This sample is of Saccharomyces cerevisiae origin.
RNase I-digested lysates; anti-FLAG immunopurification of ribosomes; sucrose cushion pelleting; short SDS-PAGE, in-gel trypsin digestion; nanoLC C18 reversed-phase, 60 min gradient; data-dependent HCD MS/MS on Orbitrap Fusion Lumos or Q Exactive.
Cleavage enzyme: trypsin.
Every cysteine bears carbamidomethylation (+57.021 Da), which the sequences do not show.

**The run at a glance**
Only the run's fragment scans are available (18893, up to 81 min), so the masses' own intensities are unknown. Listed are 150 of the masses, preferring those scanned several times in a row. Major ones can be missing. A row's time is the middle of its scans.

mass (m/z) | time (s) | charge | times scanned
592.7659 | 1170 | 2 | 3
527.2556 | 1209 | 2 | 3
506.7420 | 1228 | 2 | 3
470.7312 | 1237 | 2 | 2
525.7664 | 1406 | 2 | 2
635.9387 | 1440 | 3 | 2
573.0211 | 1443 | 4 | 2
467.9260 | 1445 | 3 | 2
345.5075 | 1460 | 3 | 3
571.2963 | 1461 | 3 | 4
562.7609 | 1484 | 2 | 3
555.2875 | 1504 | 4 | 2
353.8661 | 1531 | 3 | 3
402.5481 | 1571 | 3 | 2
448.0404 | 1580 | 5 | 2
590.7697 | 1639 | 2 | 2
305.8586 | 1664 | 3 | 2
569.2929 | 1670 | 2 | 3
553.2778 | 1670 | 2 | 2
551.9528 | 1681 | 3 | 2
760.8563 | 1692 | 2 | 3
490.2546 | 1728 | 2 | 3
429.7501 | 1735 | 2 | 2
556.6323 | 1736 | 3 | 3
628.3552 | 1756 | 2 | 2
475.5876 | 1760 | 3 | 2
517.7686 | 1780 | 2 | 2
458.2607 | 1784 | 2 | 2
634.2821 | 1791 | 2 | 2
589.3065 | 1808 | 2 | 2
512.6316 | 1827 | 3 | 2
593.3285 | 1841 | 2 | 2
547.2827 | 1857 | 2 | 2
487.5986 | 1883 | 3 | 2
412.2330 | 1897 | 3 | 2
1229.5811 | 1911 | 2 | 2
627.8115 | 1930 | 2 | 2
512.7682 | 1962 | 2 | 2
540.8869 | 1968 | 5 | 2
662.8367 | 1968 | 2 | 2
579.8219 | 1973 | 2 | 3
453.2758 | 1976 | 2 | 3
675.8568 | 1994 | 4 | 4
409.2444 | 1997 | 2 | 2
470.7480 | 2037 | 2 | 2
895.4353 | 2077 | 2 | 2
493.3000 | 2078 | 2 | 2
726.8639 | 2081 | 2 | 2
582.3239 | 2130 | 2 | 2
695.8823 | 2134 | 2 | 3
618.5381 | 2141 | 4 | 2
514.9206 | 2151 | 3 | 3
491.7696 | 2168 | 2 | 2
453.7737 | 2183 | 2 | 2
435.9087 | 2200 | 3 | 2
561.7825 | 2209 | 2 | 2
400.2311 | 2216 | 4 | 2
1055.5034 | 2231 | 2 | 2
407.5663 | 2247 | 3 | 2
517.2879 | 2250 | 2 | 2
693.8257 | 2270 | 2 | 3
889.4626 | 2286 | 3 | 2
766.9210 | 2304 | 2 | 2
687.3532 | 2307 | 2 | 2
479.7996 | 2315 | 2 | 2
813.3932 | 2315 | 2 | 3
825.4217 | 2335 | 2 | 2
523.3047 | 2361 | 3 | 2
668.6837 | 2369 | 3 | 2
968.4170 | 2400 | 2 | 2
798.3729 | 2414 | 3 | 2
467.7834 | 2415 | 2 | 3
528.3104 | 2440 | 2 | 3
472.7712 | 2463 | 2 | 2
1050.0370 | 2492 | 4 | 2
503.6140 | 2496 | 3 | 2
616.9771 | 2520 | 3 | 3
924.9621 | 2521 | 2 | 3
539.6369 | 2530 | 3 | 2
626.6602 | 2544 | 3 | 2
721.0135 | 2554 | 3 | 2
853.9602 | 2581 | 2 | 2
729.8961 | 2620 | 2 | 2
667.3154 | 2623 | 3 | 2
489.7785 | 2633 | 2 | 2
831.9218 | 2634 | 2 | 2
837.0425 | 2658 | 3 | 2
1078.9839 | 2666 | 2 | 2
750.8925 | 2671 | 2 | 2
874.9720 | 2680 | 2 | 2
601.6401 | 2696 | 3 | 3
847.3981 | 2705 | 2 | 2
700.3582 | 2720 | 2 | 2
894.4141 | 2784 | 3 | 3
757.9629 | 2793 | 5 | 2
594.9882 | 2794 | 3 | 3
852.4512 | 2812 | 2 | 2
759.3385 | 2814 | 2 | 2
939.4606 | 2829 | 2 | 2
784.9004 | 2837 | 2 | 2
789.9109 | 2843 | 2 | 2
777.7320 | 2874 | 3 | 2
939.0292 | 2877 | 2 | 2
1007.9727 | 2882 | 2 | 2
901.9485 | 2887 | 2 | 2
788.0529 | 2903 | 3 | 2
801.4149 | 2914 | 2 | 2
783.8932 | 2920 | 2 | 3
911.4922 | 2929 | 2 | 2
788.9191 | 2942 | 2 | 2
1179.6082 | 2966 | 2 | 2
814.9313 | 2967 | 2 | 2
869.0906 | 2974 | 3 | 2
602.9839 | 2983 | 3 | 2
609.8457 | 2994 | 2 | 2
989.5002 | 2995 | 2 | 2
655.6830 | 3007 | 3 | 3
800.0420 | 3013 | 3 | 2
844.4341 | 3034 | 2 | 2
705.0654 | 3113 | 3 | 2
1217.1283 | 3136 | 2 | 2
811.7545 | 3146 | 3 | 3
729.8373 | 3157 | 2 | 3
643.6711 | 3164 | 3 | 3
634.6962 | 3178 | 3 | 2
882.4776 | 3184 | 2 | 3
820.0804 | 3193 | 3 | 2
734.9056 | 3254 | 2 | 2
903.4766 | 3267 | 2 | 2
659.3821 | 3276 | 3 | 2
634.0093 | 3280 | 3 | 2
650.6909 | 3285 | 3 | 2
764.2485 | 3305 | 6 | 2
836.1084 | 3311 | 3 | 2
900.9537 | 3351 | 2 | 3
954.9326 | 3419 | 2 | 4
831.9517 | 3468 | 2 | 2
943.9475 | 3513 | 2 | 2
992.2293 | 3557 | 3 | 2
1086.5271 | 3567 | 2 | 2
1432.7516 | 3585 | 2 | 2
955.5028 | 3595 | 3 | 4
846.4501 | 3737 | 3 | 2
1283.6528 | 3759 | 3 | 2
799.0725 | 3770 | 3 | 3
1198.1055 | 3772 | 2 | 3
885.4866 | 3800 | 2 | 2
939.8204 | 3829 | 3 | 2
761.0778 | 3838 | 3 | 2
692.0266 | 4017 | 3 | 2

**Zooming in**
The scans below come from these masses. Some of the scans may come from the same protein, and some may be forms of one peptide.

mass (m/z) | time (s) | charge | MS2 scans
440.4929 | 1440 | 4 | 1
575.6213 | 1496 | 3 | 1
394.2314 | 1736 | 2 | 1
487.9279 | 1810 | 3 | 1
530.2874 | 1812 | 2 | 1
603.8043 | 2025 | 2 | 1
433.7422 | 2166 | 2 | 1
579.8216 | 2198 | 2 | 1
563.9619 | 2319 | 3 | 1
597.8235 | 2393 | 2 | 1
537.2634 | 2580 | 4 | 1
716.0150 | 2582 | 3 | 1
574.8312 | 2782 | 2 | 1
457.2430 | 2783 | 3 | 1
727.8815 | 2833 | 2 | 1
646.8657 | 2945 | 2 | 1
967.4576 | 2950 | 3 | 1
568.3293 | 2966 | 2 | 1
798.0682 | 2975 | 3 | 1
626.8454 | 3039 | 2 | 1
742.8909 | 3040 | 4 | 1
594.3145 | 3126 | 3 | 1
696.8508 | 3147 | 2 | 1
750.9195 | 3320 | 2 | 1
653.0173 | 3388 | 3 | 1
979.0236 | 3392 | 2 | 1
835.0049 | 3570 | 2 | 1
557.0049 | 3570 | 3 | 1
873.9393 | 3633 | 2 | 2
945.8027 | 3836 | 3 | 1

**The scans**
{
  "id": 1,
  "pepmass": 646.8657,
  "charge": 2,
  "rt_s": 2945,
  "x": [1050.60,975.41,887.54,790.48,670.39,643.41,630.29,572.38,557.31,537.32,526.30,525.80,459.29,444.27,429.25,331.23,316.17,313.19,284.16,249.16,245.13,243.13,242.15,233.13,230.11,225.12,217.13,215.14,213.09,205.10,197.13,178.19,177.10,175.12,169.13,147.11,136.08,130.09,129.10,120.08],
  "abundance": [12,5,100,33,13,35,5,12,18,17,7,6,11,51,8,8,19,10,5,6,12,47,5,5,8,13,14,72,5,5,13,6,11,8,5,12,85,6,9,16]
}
Identified fragments: 147.11 y1 +K, 331.23 y3 +LA, 459.29 y4 +Q, 572.38 y5 +L, 643.41 y6 +A, 790.48 y7 +F, 887.54 y8 +P, 444.27 y8++, 1050.60 y9 +Y, 525.80 y9++, 243.13 b2 +EL, 129.10 y1-H2O, 130.09 y1-NH3, 225.12 b2-H2O, 215.14 a2, 217.13 PF-CO internal, 242.15 LQ internal, 245.13 PF internal, 313.19 ALQ internal, 316.17 PFA internal, 429.25 PFAL internal, 557.31 PFALQ internal, 670.39 PFALQL internal, 120.08 imm F, 136.08 imm Y
Sequences that fit:
* ELYPFALQLAK: firm
From: E3 ubiquitin-protein ligase PEP5 (PEP5, P12868)

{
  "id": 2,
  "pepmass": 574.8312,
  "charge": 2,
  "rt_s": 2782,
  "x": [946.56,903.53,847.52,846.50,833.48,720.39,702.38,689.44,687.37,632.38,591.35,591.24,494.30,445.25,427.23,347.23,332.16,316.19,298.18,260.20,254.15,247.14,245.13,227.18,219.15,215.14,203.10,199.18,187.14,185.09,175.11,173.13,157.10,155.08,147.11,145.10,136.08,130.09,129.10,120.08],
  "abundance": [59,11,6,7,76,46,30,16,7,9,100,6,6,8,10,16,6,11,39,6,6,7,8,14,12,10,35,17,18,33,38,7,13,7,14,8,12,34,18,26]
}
Identified fragments: 147.11 y1 +K, 260.20 y2 +L, 347.23 y3 +S, 494.30 y4 +F, 591.35 y5 +P, 720.39 y6 +E, 833.48 y7 +L, 946.56 y8 +L, 203.10 b2 +TT, 316.19 b3 +L, 129.10 y1-H2O, 130.09 y1-NH3, 702.38 y6-H2O, 185.09 b2-H2O, 298.18 b3-H2O, 175.11 a2, 187.14 TL-CO internal, 199.18 LL-CO internal, 215.14 TL internal, 227.18 LL internal, 245.13 PF internal, 332.16 PFS internal, 445.25 PFSL internal, 120.08 imm F
Sequences that fit:
* TTLLEPFSLK: firm
From: Protein COS8 (COS8, P38723) (or a close relative)

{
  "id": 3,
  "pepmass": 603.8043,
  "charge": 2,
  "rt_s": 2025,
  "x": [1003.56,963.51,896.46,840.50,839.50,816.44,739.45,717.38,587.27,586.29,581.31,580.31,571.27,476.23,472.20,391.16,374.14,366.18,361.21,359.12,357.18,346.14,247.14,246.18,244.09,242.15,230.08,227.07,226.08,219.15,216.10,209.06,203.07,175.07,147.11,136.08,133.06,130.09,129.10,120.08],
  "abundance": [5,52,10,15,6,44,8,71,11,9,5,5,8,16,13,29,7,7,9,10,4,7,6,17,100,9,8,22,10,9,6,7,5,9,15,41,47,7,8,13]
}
Identified fragments: 147.11 y1 +K, 246.18 y2 +V, 361.21 y3 +D, 476.23 y4 +D, 717.38 y6 +LQ, 816.44 y7 +V, 963.51 y8 +F, 244.09 b2 +DQ, 391.16 b3 +F, 129.10 y1-H2O, 130.09 y1-NH3, 587.27 y5-NH3, 226.08 b2-H2O, 227.07 b2-NH3, 374.14 b3-NH3, 586.29 b5-NH3, 216.10 a2, 219.15 FV-CO internal, 242.15 LQ internal, 247.14 FV internal, 357.18 LQD internal, 359.12 QDD internal, 472.20 LQDD internal, 120.08 imm F
Sequences that fit:
* DQFVLQDDVK: firm
From: Eukaryotic translation initiation factor 3 subunit B (PRT1, P06103)

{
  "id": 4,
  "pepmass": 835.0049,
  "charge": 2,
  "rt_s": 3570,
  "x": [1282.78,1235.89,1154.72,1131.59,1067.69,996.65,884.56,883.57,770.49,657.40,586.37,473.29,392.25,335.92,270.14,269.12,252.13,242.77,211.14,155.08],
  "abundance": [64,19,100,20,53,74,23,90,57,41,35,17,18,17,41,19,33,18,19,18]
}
Identified fragments: 473.29 y4, 586.37 y5 +I, 657.40 y6 +A, 770.49 y7 +L, 883.57 y8 +L, 996.65 y9 +I, 1067.69 y10 +A, 1154.72 y11 +S, 1282.78 y12 +Q, 270.14 b3-H2O
Sequences that fit:
* LSSVQSAILLAIGLQR: firm
From: RNA cytidine acetyltransferase (KRE33, P53914)

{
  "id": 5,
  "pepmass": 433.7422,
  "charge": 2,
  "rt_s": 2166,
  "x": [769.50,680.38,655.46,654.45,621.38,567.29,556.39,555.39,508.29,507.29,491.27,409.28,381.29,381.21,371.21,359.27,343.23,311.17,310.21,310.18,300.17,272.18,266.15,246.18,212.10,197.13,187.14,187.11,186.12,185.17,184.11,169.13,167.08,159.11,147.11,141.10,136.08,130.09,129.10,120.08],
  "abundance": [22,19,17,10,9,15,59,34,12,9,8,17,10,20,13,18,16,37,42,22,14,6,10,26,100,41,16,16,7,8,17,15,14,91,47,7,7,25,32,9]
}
Identified fragments: 147.11 y1 +K, 310.18 y2 +Y, 381.21 y3 +A, 567.29 y4 +W, 680.38 y5 +L, 187.11 b2 +SV, 129.10 y1-H2O, 130.09 y1-NH3, 159.11 a2, 371.21 LWA internal, 136.08 imm Y
Sequences that fit:
* SVLWAYK: firm
From: RNA cytidine acetyltransferase (KRE33, P53914)

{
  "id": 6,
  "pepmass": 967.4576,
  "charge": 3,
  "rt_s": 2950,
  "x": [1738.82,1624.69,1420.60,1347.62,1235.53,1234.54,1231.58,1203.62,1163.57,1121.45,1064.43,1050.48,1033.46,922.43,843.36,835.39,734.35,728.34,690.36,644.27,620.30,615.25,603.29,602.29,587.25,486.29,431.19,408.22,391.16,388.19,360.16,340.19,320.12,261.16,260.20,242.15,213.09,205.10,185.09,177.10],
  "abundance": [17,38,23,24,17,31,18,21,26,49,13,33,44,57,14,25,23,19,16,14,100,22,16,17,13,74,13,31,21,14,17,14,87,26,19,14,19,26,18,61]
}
Identified fragments: 261.16 y2 +NK, 408.22 y3 +F, 620.30 y5 +PD, 734.35 y6 +N, 835.39 y7 +T, 922.43 y8 +S, 1050.48 y9 +Q, 1163.57 y10 +I, 205.10 b2 +GF, 320.12 b3 +D, 391.16 b4 +A, 1231.58 b11, 1624.69 b14 +DYD, 602.29 y5-H2O, 603.29 y5-NH3, 177.10 a2, 185.09 PD-CO internal, 213.09 PD internal, 242.15 IQ internal, 360.16 PDF internal
Sequences that fit:
* GFDALGYQEHIDYDIIQSTNPDFNK: good
From: RNA cytidine acetyltransferase (KRE33, P53914)

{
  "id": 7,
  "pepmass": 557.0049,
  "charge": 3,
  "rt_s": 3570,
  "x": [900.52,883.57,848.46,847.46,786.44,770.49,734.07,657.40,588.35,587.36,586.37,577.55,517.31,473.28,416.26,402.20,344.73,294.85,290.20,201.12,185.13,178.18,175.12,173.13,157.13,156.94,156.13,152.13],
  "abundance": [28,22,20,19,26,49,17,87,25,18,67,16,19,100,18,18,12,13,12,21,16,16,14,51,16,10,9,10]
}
Same neutral mass as scan 4, at another charge and at about the same time. The peaks in common include scan 4's y4, y5, y6, y7 and y8.
Identified fragments: 175.12 y1 +R, 416.26 y3 +LQ, 473.28 y4 +G, 586.37 y5 +I, 657.40 y6 +A, 770.49 y7 +L, 883.57 y8 +L, 201.12 b2 +LS, 786.44 b8, 173.13 a2, 157.13 AI-CO internal, 185.13 AI internal, 402.20 SSVQ internal
Sequences that fit:
* LSSVQSAILLAIGLQR: firm
From: RNA cytidine acetyltransferase (KRE33, P53914)

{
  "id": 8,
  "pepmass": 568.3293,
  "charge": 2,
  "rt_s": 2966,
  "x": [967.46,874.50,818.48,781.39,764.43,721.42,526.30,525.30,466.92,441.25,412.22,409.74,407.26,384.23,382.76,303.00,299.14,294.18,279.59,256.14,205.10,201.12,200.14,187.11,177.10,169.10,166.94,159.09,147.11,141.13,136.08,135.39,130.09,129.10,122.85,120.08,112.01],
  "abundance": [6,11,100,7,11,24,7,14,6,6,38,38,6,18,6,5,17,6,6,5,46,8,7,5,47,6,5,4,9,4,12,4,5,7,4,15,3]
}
Identified fragments: 147.11 y1 +K, 294.18 y2 +F, 407.26 y3 +I, 721.42 y6 +SNI, 818.48 y7 +P, 409.74 y7++, 205.10 b2 +GF, 129.10 y1-H2O, 130.09 y1-NH3, 177.10 a2, 299.14 PSN internal, 412.22 LPSN internal, 525.30 PSNII internal, 120.08 imm F
Sequences that fit:
* GFLPSNIIFK: firm
From: Iron transporter SMF3 (SMF3, Q12078)

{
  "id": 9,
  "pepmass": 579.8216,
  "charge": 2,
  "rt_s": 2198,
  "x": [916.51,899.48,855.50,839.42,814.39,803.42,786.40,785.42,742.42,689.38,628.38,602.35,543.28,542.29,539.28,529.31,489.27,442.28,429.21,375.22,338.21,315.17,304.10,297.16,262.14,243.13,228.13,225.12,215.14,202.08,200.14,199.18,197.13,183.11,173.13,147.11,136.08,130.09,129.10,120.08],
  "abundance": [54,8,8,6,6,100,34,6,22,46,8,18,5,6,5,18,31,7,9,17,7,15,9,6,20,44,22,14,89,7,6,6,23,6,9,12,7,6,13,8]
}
Identified fragments: 147.11 y1 +K, 262.14 y2 +D, 375.22 y3 +L, 489.27 y4 +N, 602.35 y5 +L, 689.38 y6 +S, 803.42 y7 +N, 916.51 y8 +I, 243.13 b2 +EL, 129.10 y1-H2O, 130.09 y1-NH3, 785.42 y7-H2O, 786.40 y7-NH3, 899.48 y8-NH3, 225.12 b2-H2O, 338.21 b3-H2O, 539.28 b5-H2O, 215.14 a2, 200.14 IN-CO internal, 202.08 NS internal, 228.13 IN internal, 297.16 INS-H2O internal, 315.17 INS internal, 429.21 NSLN internal
Sequences that fit:
* ELINSLNLDK: firm
From: RNA cytidine acetyltransferase (KRE33, P53914)

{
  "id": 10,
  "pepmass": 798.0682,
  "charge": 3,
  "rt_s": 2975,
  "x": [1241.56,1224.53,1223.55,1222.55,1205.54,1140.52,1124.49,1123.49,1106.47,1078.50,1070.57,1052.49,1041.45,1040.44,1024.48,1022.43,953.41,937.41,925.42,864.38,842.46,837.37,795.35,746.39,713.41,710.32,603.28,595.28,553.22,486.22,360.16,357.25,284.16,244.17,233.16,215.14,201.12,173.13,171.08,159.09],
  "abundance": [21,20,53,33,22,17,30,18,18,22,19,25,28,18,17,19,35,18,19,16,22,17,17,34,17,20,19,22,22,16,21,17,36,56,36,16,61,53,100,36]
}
Identified fragments: 244.17 y2 +PK, 357.25 y3 +L, 713.41 y6 +DIQ, 842.46 y7 +E, 1070.57 y9 +DL, 1078.50 b9, 710.32 b12-H2O++, 233.16 a2
Sequences that fit:
* LFNTEKEESPFDLEDIQLPK: good
From: Protein COS8 (COS8, P38723)

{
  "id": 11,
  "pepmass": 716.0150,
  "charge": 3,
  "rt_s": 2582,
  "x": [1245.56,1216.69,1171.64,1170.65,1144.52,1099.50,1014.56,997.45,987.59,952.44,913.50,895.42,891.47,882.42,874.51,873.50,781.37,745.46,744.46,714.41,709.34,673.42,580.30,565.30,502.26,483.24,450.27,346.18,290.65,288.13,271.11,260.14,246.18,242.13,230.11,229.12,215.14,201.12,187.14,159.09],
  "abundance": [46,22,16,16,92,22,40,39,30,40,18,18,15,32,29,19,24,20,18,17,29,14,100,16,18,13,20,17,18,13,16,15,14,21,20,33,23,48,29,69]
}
Identified fragments: 346.18 y3 +GNR, 483.24 y4 +H, 242.13 y4++, 580.30 y5 +P, 290.65 y5++, 709.34 y6 +E, 895.42 y7 +W, 952.44 y8 +G, 1099.50 y9 +F, 781.37 y13++, 229.12 b2 +VE, 201.12 a2, 159.09 imm W
Sequences that fit:
* VELKDSVFEFGWEPHGNR: firm
From: Eukaryotic translation initiation factor 3 subunit B (PRT1, P06103)
Probable co-eluting peptide: WTFDTTDDGFVK, charge 2, m/z 716.33; its peaks: 246.18 y2, 288.13 b2, 450.27 y4, 565.30 y5, 882.42 y8, 997.45 y9, 1144.52 y10, 1245.56 y11

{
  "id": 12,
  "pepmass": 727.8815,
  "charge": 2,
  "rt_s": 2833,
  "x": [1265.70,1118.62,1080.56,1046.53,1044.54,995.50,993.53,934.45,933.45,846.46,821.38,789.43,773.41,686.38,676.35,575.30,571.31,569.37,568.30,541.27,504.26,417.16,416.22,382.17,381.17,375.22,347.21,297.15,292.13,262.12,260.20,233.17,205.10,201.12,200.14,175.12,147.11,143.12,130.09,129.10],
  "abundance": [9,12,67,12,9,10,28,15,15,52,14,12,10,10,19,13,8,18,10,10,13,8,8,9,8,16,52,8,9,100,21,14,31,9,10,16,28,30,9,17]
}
Identified fragments: 147.11 y1 +K, 260.20 y2 +I, 375.22 y3 +D, 504.26 y4 +E, 575.30 y5 +A, 676.35 y6 +T, 789.43 y7 +L, 846.46 y8 +G, 993.53 y9 +F, 205.10 b2 +FG, 262.12 b3 +G, 129.10 y1-H2O, 130.09 y1-NH3, 201.12 IS internal, 292.13 SFG internal, 417.16 TAED internal
Sequences that fit:
* FGGISFGLTAEDIK: firm
From: Large ribosomal subunit protein uL5m (MRPL7, P36519)

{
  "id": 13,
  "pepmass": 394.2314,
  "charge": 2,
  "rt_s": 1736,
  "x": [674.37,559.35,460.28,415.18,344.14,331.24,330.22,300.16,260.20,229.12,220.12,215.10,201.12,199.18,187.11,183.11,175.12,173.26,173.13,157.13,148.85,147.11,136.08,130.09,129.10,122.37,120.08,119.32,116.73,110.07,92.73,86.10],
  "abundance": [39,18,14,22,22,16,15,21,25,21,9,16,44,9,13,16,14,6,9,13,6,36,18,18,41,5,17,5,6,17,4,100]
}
Identified fragments: 147.11 y1 +K, 260.20 y2 +L, 331.24 y3 +A, 460.28 y4 +E, 559.35 y5 +V, 674.37 y6 +D, 229.12 b2 +LD, 129.10 y1-H2O, 130.09 y1-NH3, 201.12 a2, 187.11 DV-CO internal, 215.10 DV internal, 300.16 VEA internal, 344.14 DVE internal, 415.18 DVEA internal, 86.10 imm L/I
Sequences that fit:
* LDVEALK: firm
From: Cell division control protein 10 (CDC10, P25342)

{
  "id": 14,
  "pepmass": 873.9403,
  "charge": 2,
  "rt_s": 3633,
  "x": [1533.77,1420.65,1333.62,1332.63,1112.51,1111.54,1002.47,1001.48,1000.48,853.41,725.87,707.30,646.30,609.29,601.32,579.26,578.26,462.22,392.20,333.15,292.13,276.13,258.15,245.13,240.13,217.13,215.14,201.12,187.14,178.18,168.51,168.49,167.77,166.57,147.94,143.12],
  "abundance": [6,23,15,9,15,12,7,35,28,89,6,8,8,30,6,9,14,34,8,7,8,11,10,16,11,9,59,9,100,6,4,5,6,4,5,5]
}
Identified fragments: 462.22 y4, 609.29 y5 +F, 853.41 y7 +PF, 1000.48 y8 +F, 1332.63 y11 +GFQ, 215.14 b2 +TL, 258.15 y2-H2O, 187.14 a2, 201.12 LS internal, 245.13 FP internal, 292.13 SGF internal, 333.15 GFQ internal, 392.20 FPF internal, 578.26 PFFGE internal, 707.30 PFFGEE internal, 1001.48 y8 13C, 1333.62 y11 13C
Sequences that fit:
* TLLSGFQFPFFGEEK: good
From: Large ribosomal subunit protein uL5m (MRPL7, P36519)

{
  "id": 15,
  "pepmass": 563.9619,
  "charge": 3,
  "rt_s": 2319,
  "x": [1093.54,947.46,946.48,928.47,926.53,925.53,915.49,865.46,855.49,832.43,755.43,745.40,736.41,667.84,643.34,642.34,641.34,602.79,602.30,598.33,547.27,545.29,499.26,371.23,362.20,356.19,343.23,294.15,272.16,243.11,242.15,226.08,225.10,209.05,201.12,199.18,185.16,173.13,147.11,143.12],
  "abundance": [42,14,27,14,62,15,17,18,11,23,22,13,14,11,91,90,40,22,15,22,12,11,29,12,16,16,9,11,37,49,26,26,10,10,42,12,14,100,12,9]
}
Identified fragments: 147.11 y1 +K, 362.20 y3 +SQ, 499.26 y4 +H, 598.33 y5 +V, 745.40 y6 +F, 832.43 y7 +S, 946.48 y8 +N, 1093.54 y9 +F, 547.27 y9++, 667.84 y11++ +LQ, 243.11 b2 +NQ, 356.19 b3 +I, 928.47 y8-H2O, 602.30 y10-H2O++, 602.79 y10-NH3++, 225.10 b2-H2O, 226.08 b2-NH3
Sequences that fit:
* NQILQFNSFVHSQK: firm
From: Nucleoporin NUP82 (NUP82, P40368)

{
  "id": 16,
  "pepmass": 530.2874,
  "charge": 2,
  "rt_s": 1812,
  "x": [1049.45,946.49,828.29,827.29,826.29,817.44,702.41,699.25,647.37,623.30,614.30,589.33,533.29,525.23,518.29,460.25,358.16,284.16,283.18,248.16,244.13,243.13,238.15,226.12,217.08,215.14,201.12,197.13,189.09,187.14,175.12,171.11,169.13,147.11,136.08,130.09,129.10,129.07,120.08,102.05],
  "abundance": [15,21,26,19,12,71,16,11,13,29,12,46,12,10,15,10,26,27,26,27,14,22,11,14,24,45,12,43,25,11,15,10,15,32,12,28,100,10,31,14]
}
Identified fragments: 175.12 y1 +R, 518.29 y4 +TIE, 589.33 y5 +A, 702.41 y6 +I, 817.44 y7 +D, 946.49 y8 +E, 243.13 b2 +LE, 358.16 b3 +D, 215.14 a2, 102.05 imm E
Sequences that fit:
* LEDIATIER: firm
From: Nucleoporin NUP82 (NUP82, P40368)

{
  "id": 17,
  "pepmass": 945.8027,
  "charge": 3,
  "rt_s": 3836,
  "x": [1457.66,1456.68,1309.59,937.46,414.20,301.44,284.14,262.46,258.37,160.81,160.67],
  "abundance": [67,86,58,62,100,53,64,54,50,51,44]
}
Identified fragments: 937.46 y9, 1309.59 y12 +QDE, 1456.68 y13 +F, 414.20 b5, 284.14 PW internal
Sequences that fit:
* AGGDLIPWLISQQFQDEEFASLSGAR: tentative
From: RNA cytidine acetyltransferase (KRE33, P53914), if the peptide is right

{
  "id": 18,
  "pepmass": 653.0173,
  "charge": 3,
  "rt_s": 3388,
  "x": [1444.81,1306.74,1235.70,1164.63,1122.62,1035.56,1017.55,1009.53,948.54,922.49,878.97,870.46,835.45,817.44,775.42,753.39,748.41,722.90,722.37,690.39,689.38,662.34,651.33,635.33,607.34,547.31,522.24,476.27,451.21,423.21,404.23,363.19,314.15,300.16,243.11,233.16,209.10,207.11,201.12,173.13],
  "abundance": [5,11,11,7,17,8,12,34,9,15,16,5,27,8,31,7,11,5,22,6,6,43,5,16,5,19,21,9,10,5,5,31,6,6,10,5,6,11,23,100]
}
Identified fragments: 363.19 y3 +SEK, 476.27 y4 +I, 547.31 y5 +A, 662.34 y6 +D, 775.42 y7 +I, 922.49 y8 +F, 1009.53 y9 +S, 1122.62 y10 +L, 1235.70 y11 +I, 1306.74 y12 +A, 878.97 y16++, 201.12 b2 +TV, 651.33 b6, 722.37 b7 +A, 835.45 b8 +I, 948.54 b9 +L, 1035.56 b10 +S, 870.46 y16-NH3++, 817.44 b8-H2O, 1017.55 b10-H2O, 1164.63 b11-H2O, 173.13 a2, 209.10 AH internal, 243.11 NQ internal, 300.16 IDA internal, 314.15 NQA internal, 451.21 NQAH internal
Sequences that fit:
* TVNQAHAILSFIDAISEK: firm
From: RNA cytidine acetyltransferase (KRE33, P53914)

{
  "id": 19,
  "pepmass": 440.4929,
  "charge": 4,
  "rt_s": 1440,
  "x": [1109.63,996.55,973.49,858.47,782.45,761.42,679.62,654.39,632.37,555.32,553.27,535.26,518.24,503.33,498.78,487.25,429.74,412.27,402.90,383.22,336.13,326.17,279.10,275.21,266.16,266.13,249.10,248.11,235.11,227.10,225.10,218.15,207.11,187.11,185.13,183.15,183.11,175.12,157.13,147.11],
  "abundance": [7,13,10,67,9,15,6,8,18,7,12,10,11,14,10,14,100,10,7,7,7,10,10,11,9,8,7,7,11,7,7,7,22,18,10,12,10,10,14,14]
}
Identified fragments: 147.11 y1 +K, 275.21 y2 +K, 412.27 y3 +H, 654.39 y5 +EI, 782.45 y6 +Q, 996.55 y8 +DV, 498.78 y8++, 1109.63 y9 +L, 555.32 y9++, 402.90 y10+++ +P, 266.13 b2 +QH, 553.27 b5 +SLS, 383.22 y6-NH3++, 248.11 b2-H2O, 249.10 b2-NH3, 336.13 b3-NH3, 535.26 b5-H2O, 326.17 PLD internal
Sequences that fit:
* QHSLSPLDVQEIHKK: firm
From: E3 ubiquitin-protein ligase PEP5 (PEP5, P12868)

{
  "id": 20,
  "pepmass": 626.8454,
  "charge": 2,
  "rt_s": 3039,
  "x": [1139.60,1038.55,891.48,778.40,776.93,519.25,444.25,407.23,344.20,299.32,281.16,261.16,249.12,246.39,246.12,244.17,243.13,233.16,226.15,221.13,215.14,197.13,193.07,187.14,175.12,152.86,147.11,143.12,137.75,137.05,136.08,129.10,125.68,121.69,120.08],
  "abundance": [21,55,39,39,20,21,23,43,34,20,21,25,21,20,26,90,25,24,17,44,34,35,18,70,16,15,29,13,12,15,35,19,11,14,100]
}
Identified fragments: 147.11 y1 +K, 244.17 y2 +P, 407.23 y3 +Y, 778.40 y6 +EEL, 891.48 y7 +L, 1038.55 y8 +F, 1139.60 y9 +T, 215.14 b2 +IT, 129.10 y1-H2O, 226.15 y2-H2O, 197.13 b2-H2O, 344.20 b3-H2O, 187.14 a2, 221.13 TF-CO internal, 243.13 LE internal, 249.12 TF internal, 120.08 imm F, 136.08 imm Y
Sequences that fit:
* ITFLEELYPK: firm
From: 25S rRNA (uridine(2843)-N(3))-methyltransferase (BMT6, Q12291)

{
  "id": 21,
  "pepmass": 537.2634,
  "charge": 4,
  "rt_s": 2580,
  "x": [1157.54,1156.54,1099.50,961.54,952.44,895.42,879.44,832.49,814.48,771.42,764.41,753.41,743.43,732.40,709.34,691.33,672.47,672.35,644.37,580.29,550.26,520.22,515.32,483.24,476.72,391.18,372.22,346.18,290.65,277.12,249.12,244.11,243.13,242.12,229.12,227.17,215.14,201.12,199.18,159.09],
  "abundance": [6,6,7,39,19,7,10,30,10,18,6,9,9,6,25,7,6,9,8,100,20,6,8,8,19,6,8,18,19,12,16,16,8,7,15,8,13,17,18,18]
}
The same neutral mass as scan 11, at another charge and at about the same time. Recurring here: scan 11's y4, y4++, y5, y5++, y6, y7, y8 and y9.
Identified fragments: 346.18 y3 +GNR, 483.24 y4 +H, 242.12 y4++, 580.29 y5 +P, 290.65 y5++, 709.34 y6 +E, 895.42 y7 +W, 952.44 y8 +G, 476.72 y8++, 1099.50 y9 +F, 550.26 y9++, 229.12 b2 +VE, 672.35 b6, 771.42 b7 +V, 691.33 y6-H2O, 753.41 b7-H2O, 201.12 a2, 215.14 EL-CO internal, 243.13 EL internal, 244.11 GW internal, 249.12 FE-CO internal, 277.12 FE internal, 391.18 FGW internal, 159.09 imm W
Sequences that fit:
* VELKDSVFEFGWEPHGNR: firm
From: Eukaryotic translation initiation factor 3 subunit B (PRT1, P06103)

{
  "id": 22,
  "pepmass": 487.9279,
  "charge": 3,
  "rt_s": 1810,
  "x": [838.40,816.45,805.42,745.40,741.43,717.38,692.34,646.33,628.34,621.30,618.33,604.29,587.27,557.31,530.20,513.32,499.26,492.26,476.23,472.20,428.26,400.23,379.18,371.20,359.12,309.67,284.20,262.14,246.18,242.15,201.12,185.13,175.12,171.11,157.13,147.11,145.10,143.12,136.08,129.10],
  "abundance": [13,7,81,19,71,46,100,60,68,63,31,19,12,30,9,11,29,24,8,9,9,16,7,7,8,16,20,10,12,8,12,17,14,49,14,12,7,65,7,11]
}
Against scan 3, the neutral mass is about 255.17 Da heavier. The peaks in common include that scan's y1, y2, y4, y6 and y7. Shifted by that mass: scan 3's b2 to 499.26 (b4 here), b3 to 646.33 (b5 here).
Identified fragments: 147.11 y1 +K, 246.18 y2 +V, 476.23 y4 +DD, 604.29 y5 +Q, 717.38 y6 +L, 816.45 y7 +V, 371.20 b3 +VRD, 499.26 b4 +Q, 646.33 b5 +F, 745.40 b6 +V, 129.10 y1-H2O, 587.27 y5-NH3, 618.33 a5, 359.12 QDD internal, 472.20 LQDD internal
Sequences that fit:
* VRDQFVLQDDVK: firm
From: Eukaryotic translation initiation factor 3 subunit B (PRT1, P06103)

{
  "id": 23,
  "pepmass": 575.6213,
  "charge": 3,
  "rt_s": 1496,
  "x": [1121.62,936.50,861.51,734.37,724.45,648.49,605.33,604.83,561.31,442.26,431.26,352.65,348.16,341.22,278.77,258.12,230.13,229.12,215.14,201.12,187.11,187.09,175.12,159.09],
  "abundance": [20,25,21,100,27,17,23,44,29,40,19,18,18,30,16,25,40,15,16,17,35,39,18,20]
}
Identified fragments: 341.22 y3 +PPK, 724.45 y6 +LNR, 861.51 y7 +H, 431.26 y7++, 1121.62 y9 +PY, 561.31 y9++, 604.83 y10++ +S, 734.37 y13++ +SGD, 258.12 b2 +AW, 230.13 a2, 159.09 imm W
Sequences that fit:
* AWSGDSPYHLNRPPK: good
From: Large ribosomal subunit protein uL5m (MRPL7, P36519)

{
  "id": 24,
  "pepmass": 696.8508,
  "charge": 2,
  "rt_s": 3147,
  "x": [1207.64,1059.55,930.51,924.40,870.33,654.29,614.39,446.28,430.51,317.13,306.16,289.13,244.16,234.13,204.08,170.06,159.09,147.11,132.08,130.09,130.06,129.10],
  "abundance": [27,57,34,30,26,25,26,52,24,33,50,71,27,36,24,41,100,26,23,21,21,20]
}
Identified fragments: 147.11 y1 +K, 446.28 y3 +WL, 930.51 y7, 1059.55 y8 +E, 129.10 y1-H2O, 130.09 y1-NH3, 306.16 a2, 159.09 imm W
Sequences that fit:
* WFENELQWLK: good
From: Ferric/cupric reductase transmembrane component 1 (FRE1, P32791)

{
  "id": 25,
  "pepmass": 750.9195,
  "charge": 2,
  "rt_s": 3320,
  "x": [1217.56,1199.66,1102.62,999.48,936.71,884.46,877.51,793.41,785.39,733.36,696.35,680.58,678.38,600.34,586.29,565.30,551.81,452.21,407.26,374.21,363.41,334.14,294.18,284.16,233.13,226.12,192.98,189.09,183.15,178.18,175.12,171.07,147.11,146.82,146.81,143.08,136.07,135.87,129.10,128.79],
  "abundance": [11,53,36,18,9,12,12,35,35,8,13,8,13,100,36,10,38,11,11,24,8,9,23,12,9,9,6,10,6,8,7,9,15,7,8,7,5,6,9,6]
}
Identified fragments: 147.11 y1 +K, 294.18 y2 +F, 407.26 y3 +L, 877.51 y7, 1102.62 y9 +PQ, 551.81 y9++, 1199.66 y10 +P, 600.34 y10++, 189.09 b2 +ST, 129.10 y1-H2O, 171.07 b2-H2O, 284.16 b3-H2O, 226.12 PQ internal, 452.21 PPQE internal, 678.38 PPQEII internal, 696.35 PQEIID internal
Sequences that fit:
* STLPPQEIIDLFK: firm
From: 25S rRNA (uridine(2843)-N(3))-methyltransferase (BMT6, Q12291)

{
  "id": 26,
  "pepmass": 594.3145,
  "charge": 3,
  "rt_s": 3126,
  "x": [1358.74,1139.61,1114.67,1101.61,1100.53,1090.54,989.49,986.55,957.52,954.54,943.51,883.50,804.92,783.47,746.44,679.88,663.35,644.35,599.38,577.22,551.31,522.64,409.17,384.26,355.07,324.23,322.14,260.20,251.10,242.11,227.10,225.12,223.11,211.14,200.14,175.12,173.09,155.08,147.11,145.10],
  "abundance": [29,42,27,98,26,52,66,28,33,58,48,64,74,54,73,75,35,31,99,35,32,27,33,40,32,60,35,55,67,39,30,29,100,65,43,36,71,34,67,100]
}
Identified fragments: 147.11 y1 +K, 260.20 y2 +L, 599.38 y5 +PEL, 746.44 y6 +F, 883.50 y7 +H, 954.54 y8 +A, 1101.61 y9 +F, 551.31 y9++, 644.35 y11++ +SV, 1358.74 y12 +A, 679.88 y12++, 804.92 y14++ +SY, 173.09 b2 +AT, 155.08 b2-H2O, 242.11 b3-H2O, 145.10 a2, 223.11 SY-CO internal, 227.10 PE internal, 251.10 SY internal, 322.14 SYA internal, 409.17 SYAS internal
Sequences that fit:
* ATSYASVFAHFPELLK: firm
From: 25S rRNA (uridine(2843)-N(3))-methyltransferase (BMT6, Q12291)

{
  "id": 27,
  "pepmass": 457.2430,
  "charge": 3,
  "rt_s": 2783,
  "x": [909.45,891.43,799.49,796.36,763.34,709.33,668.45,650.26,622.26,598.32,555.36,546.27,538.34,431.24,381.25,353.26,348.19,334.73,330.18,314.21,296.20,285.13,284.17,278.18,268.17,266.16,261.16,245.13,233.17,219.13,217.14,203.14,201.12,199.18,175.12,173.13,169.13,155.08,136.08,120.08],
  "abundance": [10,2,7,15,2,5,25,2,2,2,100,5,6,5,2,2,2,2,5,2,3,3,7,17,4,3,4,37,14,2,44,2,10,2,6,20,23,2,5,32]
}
Identified fragments: 284.17 y2 +HK, 431.24 y3 +F, 546.27 y4 +D, 709.33 y5 +Y, 796.36 y6 +S, 909.45 y7 +L, 261.16 b2 +FL, 348.19 b3 +S, 266.16 y2-H2O, 891.43 y7-H2O, 330.18 b3-H2O, 233.17 a2, 296.20 LSL-H2O internal, 314.21 LSL internal, 120.08 imm F, 136.08 imm Y
Sequences that fit:
* FLSLLSYDFHK: firm
From: RNA cytidine acetyltransferase (KRE33, P53914)

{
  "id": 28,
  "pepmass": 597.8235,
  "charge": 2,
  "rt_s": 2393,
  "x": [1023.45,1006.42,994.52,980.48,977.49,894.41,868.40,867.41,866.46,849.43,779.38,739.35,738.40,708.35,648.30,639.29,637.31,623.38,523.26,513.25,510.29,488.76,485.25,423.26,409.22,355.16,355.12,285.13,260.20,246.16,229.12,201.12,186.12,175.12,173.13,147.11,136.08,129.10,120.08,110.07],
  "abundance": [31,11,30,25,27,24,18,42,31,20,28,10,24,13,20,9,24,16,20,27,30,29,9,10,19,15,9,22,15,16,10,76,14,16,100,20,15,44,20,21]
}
Identified fragments: 147.11 y1 +K, 260.20 y2 +L, 423.26 y3 +Y, 510.29 y4 +S, 623.38 y5 +L, 738.40 y6 +D, 866.46 y7 +Q, 994.52 y8 +Q, 201.12 b2 +SL, 129.10 y1-H2O, 849.43 y7-NH3, 977.49 y8-NH3, 488.76 y8-H2O++, 173.13 a2, 229.12 DL internal, 136.08 imm Y
Sequences that fit:
* SLQQDLSYLK: firm
From: Nucleoporin NUP82 (NUP82, P40368)

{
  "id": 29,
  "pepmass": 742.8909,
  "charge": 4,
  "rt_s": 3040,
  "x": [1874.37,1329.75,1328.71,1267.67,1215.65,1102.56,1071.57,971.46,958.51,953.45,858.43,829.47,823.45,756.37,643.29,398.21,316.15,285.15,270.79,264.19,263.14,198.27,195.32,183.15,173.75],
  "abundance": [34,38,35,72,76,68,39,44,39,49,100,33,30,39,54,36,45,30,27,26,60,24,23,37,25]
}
Identified fragments: 1102.56 y10, 1215.65 y11 +I, 1328.71 y12 +L, 643.29 b5, 756.37 b6 +L, 971.46 b8 +NT, 953.45 b8-H2O, 316.15 SDL internal
Sequences that fit:
* LNDHYLNTLQSDLLLINYSHNAAVVK: tentative
From: Large ribosomal subunit protein uL5m (MRPL7, P36519), if the peptide is right

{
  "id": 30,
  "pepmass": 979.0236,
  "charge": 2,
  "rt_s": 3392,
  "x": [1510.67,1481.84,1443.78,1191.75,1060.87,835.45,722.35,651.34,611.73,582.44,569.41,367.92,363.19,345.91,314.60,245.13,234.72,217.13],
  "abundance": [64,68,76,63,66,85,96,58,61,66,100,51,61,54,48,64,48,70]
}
Identified fragments: 363.19 y3 +SEK, 1443.78 y13, 722.35 b7, 835.45 b8 +I
Sequences that fit:
* TVNQAHAILSFIDAISEK: tentative
From: RNA cytidine acetyltransferase (KRE33, P53914), if the peptide is right

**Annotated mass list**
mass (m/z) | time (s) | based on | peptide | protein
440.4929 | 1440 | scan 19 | QHSLSPLDVQEIHKK | PEP5
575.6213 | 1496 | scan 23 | AWSGDSPYHLNRPPK | MRPL7
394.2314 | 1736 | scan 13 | LDVEALK | CDC10
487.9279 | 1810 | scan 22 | VRDQFVLQDDVK | PRT1
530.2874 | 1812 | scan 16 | LEDIATIER | NUP82
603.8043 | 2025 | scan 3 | DQFVLQDDVK | PRT1
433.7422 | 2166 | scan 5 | SVLWAYK | KRE33
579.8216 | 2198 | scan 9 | ELINSLNLDK | KRE33
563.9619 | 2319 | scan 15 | NQILQFNSFVHSQK | NUP82
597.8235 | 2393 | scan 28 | SLQQDLSYLK | NUP82
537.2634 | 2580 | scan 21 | VELKDSVFEFGWEPHGNR | PRT1
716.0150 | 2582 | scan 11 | VELKDSVFEFGWEPHGNR | PRT1
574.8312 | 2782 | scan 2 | TTLLEPFSLK | COS8 (or a close relative)
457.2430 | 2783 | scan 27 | FLSLLSYDFHK | KRE33
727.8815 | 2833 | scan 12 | FGGISFGLTAEDIK | MRPL7
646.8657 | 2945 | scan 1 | ELYPFALQLAK | PEP5
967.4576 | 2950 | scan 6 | GFDALGYQEHIDYDIIQSTNPDFNK | KRE33
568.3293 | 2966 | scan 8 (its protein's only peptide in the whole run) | GFLPSNIIFK | SMF3 (rests on one peptide)
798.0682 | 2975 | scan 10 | LFNTEKEESPFDLEDIQLPK | COS8
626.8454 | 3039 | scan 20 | ITFLEELYPK | BMT6
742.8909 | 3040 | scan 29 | LNDHYLNTLQSDLLLINYSHNAAVVK (uncertain) | MRPL7, if the peptide is right
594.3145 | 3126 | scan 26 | ATSYASVFAHFPELLK | BMT6
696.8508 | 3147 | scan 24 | WFENELQWLK | FRE1
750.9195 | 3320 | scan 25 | STLPPQEIIDLFK | BMT6
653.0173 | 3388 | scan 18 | TVNQAHAILSFIDAISEK | KRE33
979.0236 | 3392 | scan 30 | TVNQAHAILSFIDAISEK (uncertain) | KRE33, if the peptide is right
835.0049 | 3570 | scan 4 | LSSVQSAILLAIGLQR | KRE33
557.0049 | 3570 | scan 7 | LSSVQSAILLAIGLQR | KRE33
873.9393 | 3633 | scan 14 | TLLSGFQFPFFGEEK | MRPL7
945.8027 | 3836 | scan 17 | AGGDLIPWLISQQFQDEEFASLSGAR (uncertain) | KRE33, if the peptide is right

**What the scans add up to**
- Scans 1 and 19: 2 peptides of E3 ubiquitin-protein ligase PEP5 (PEP5, P12868). These scans cover residues 363-388 of its 1029 residues.
- Scans 2 and 10: 2 peptides of Protein COS8 (COS8, P38723). These scans cover residues 157-166 and 200-219 of its 381 residues. 1 of the peptides could also come from a close relative.
- Scans 3, 11, 21 and 22: 3 peptides of Eukaryotic translation initiation factor 3 subunit B (PRT1, P06103). These scans cover residues 198-209 and 483-500 of its 763 residues.
- Scans 4, 5, 6, 7, 9, 18 and 27: 6 peptides of RNA cytidine acetyltransferase (KRE33, P53914). These scans cover residues 54-60, 256-273, 328-352, 785-795, 877-892 and 985-994 of its 1056 residues. Scans 17 and 30 may belong here too.
- Scans 12, 14 and 23: 3 peptides of Large ribosomal subunit protein uL5m (MRPL7, P36519). These scans cover residues 100-114, 231-244 and 278-292 of its 292 residues. Scan 29 may belong here too.
- Scans 15, 16 and 28: 3 peptides of Nucleoporin NUP82 (NUP82, P40368). These scans cover residues 414-422 and 636-659 of its 713 residues.
- Scans 20, 25 and 26: 3 peptides of 25S rRNA (uridine(2843)-N(3))-methyltransferase (BMT6, Q12291). These scans cover residues 49-71 and 118-133 of its 365 residues.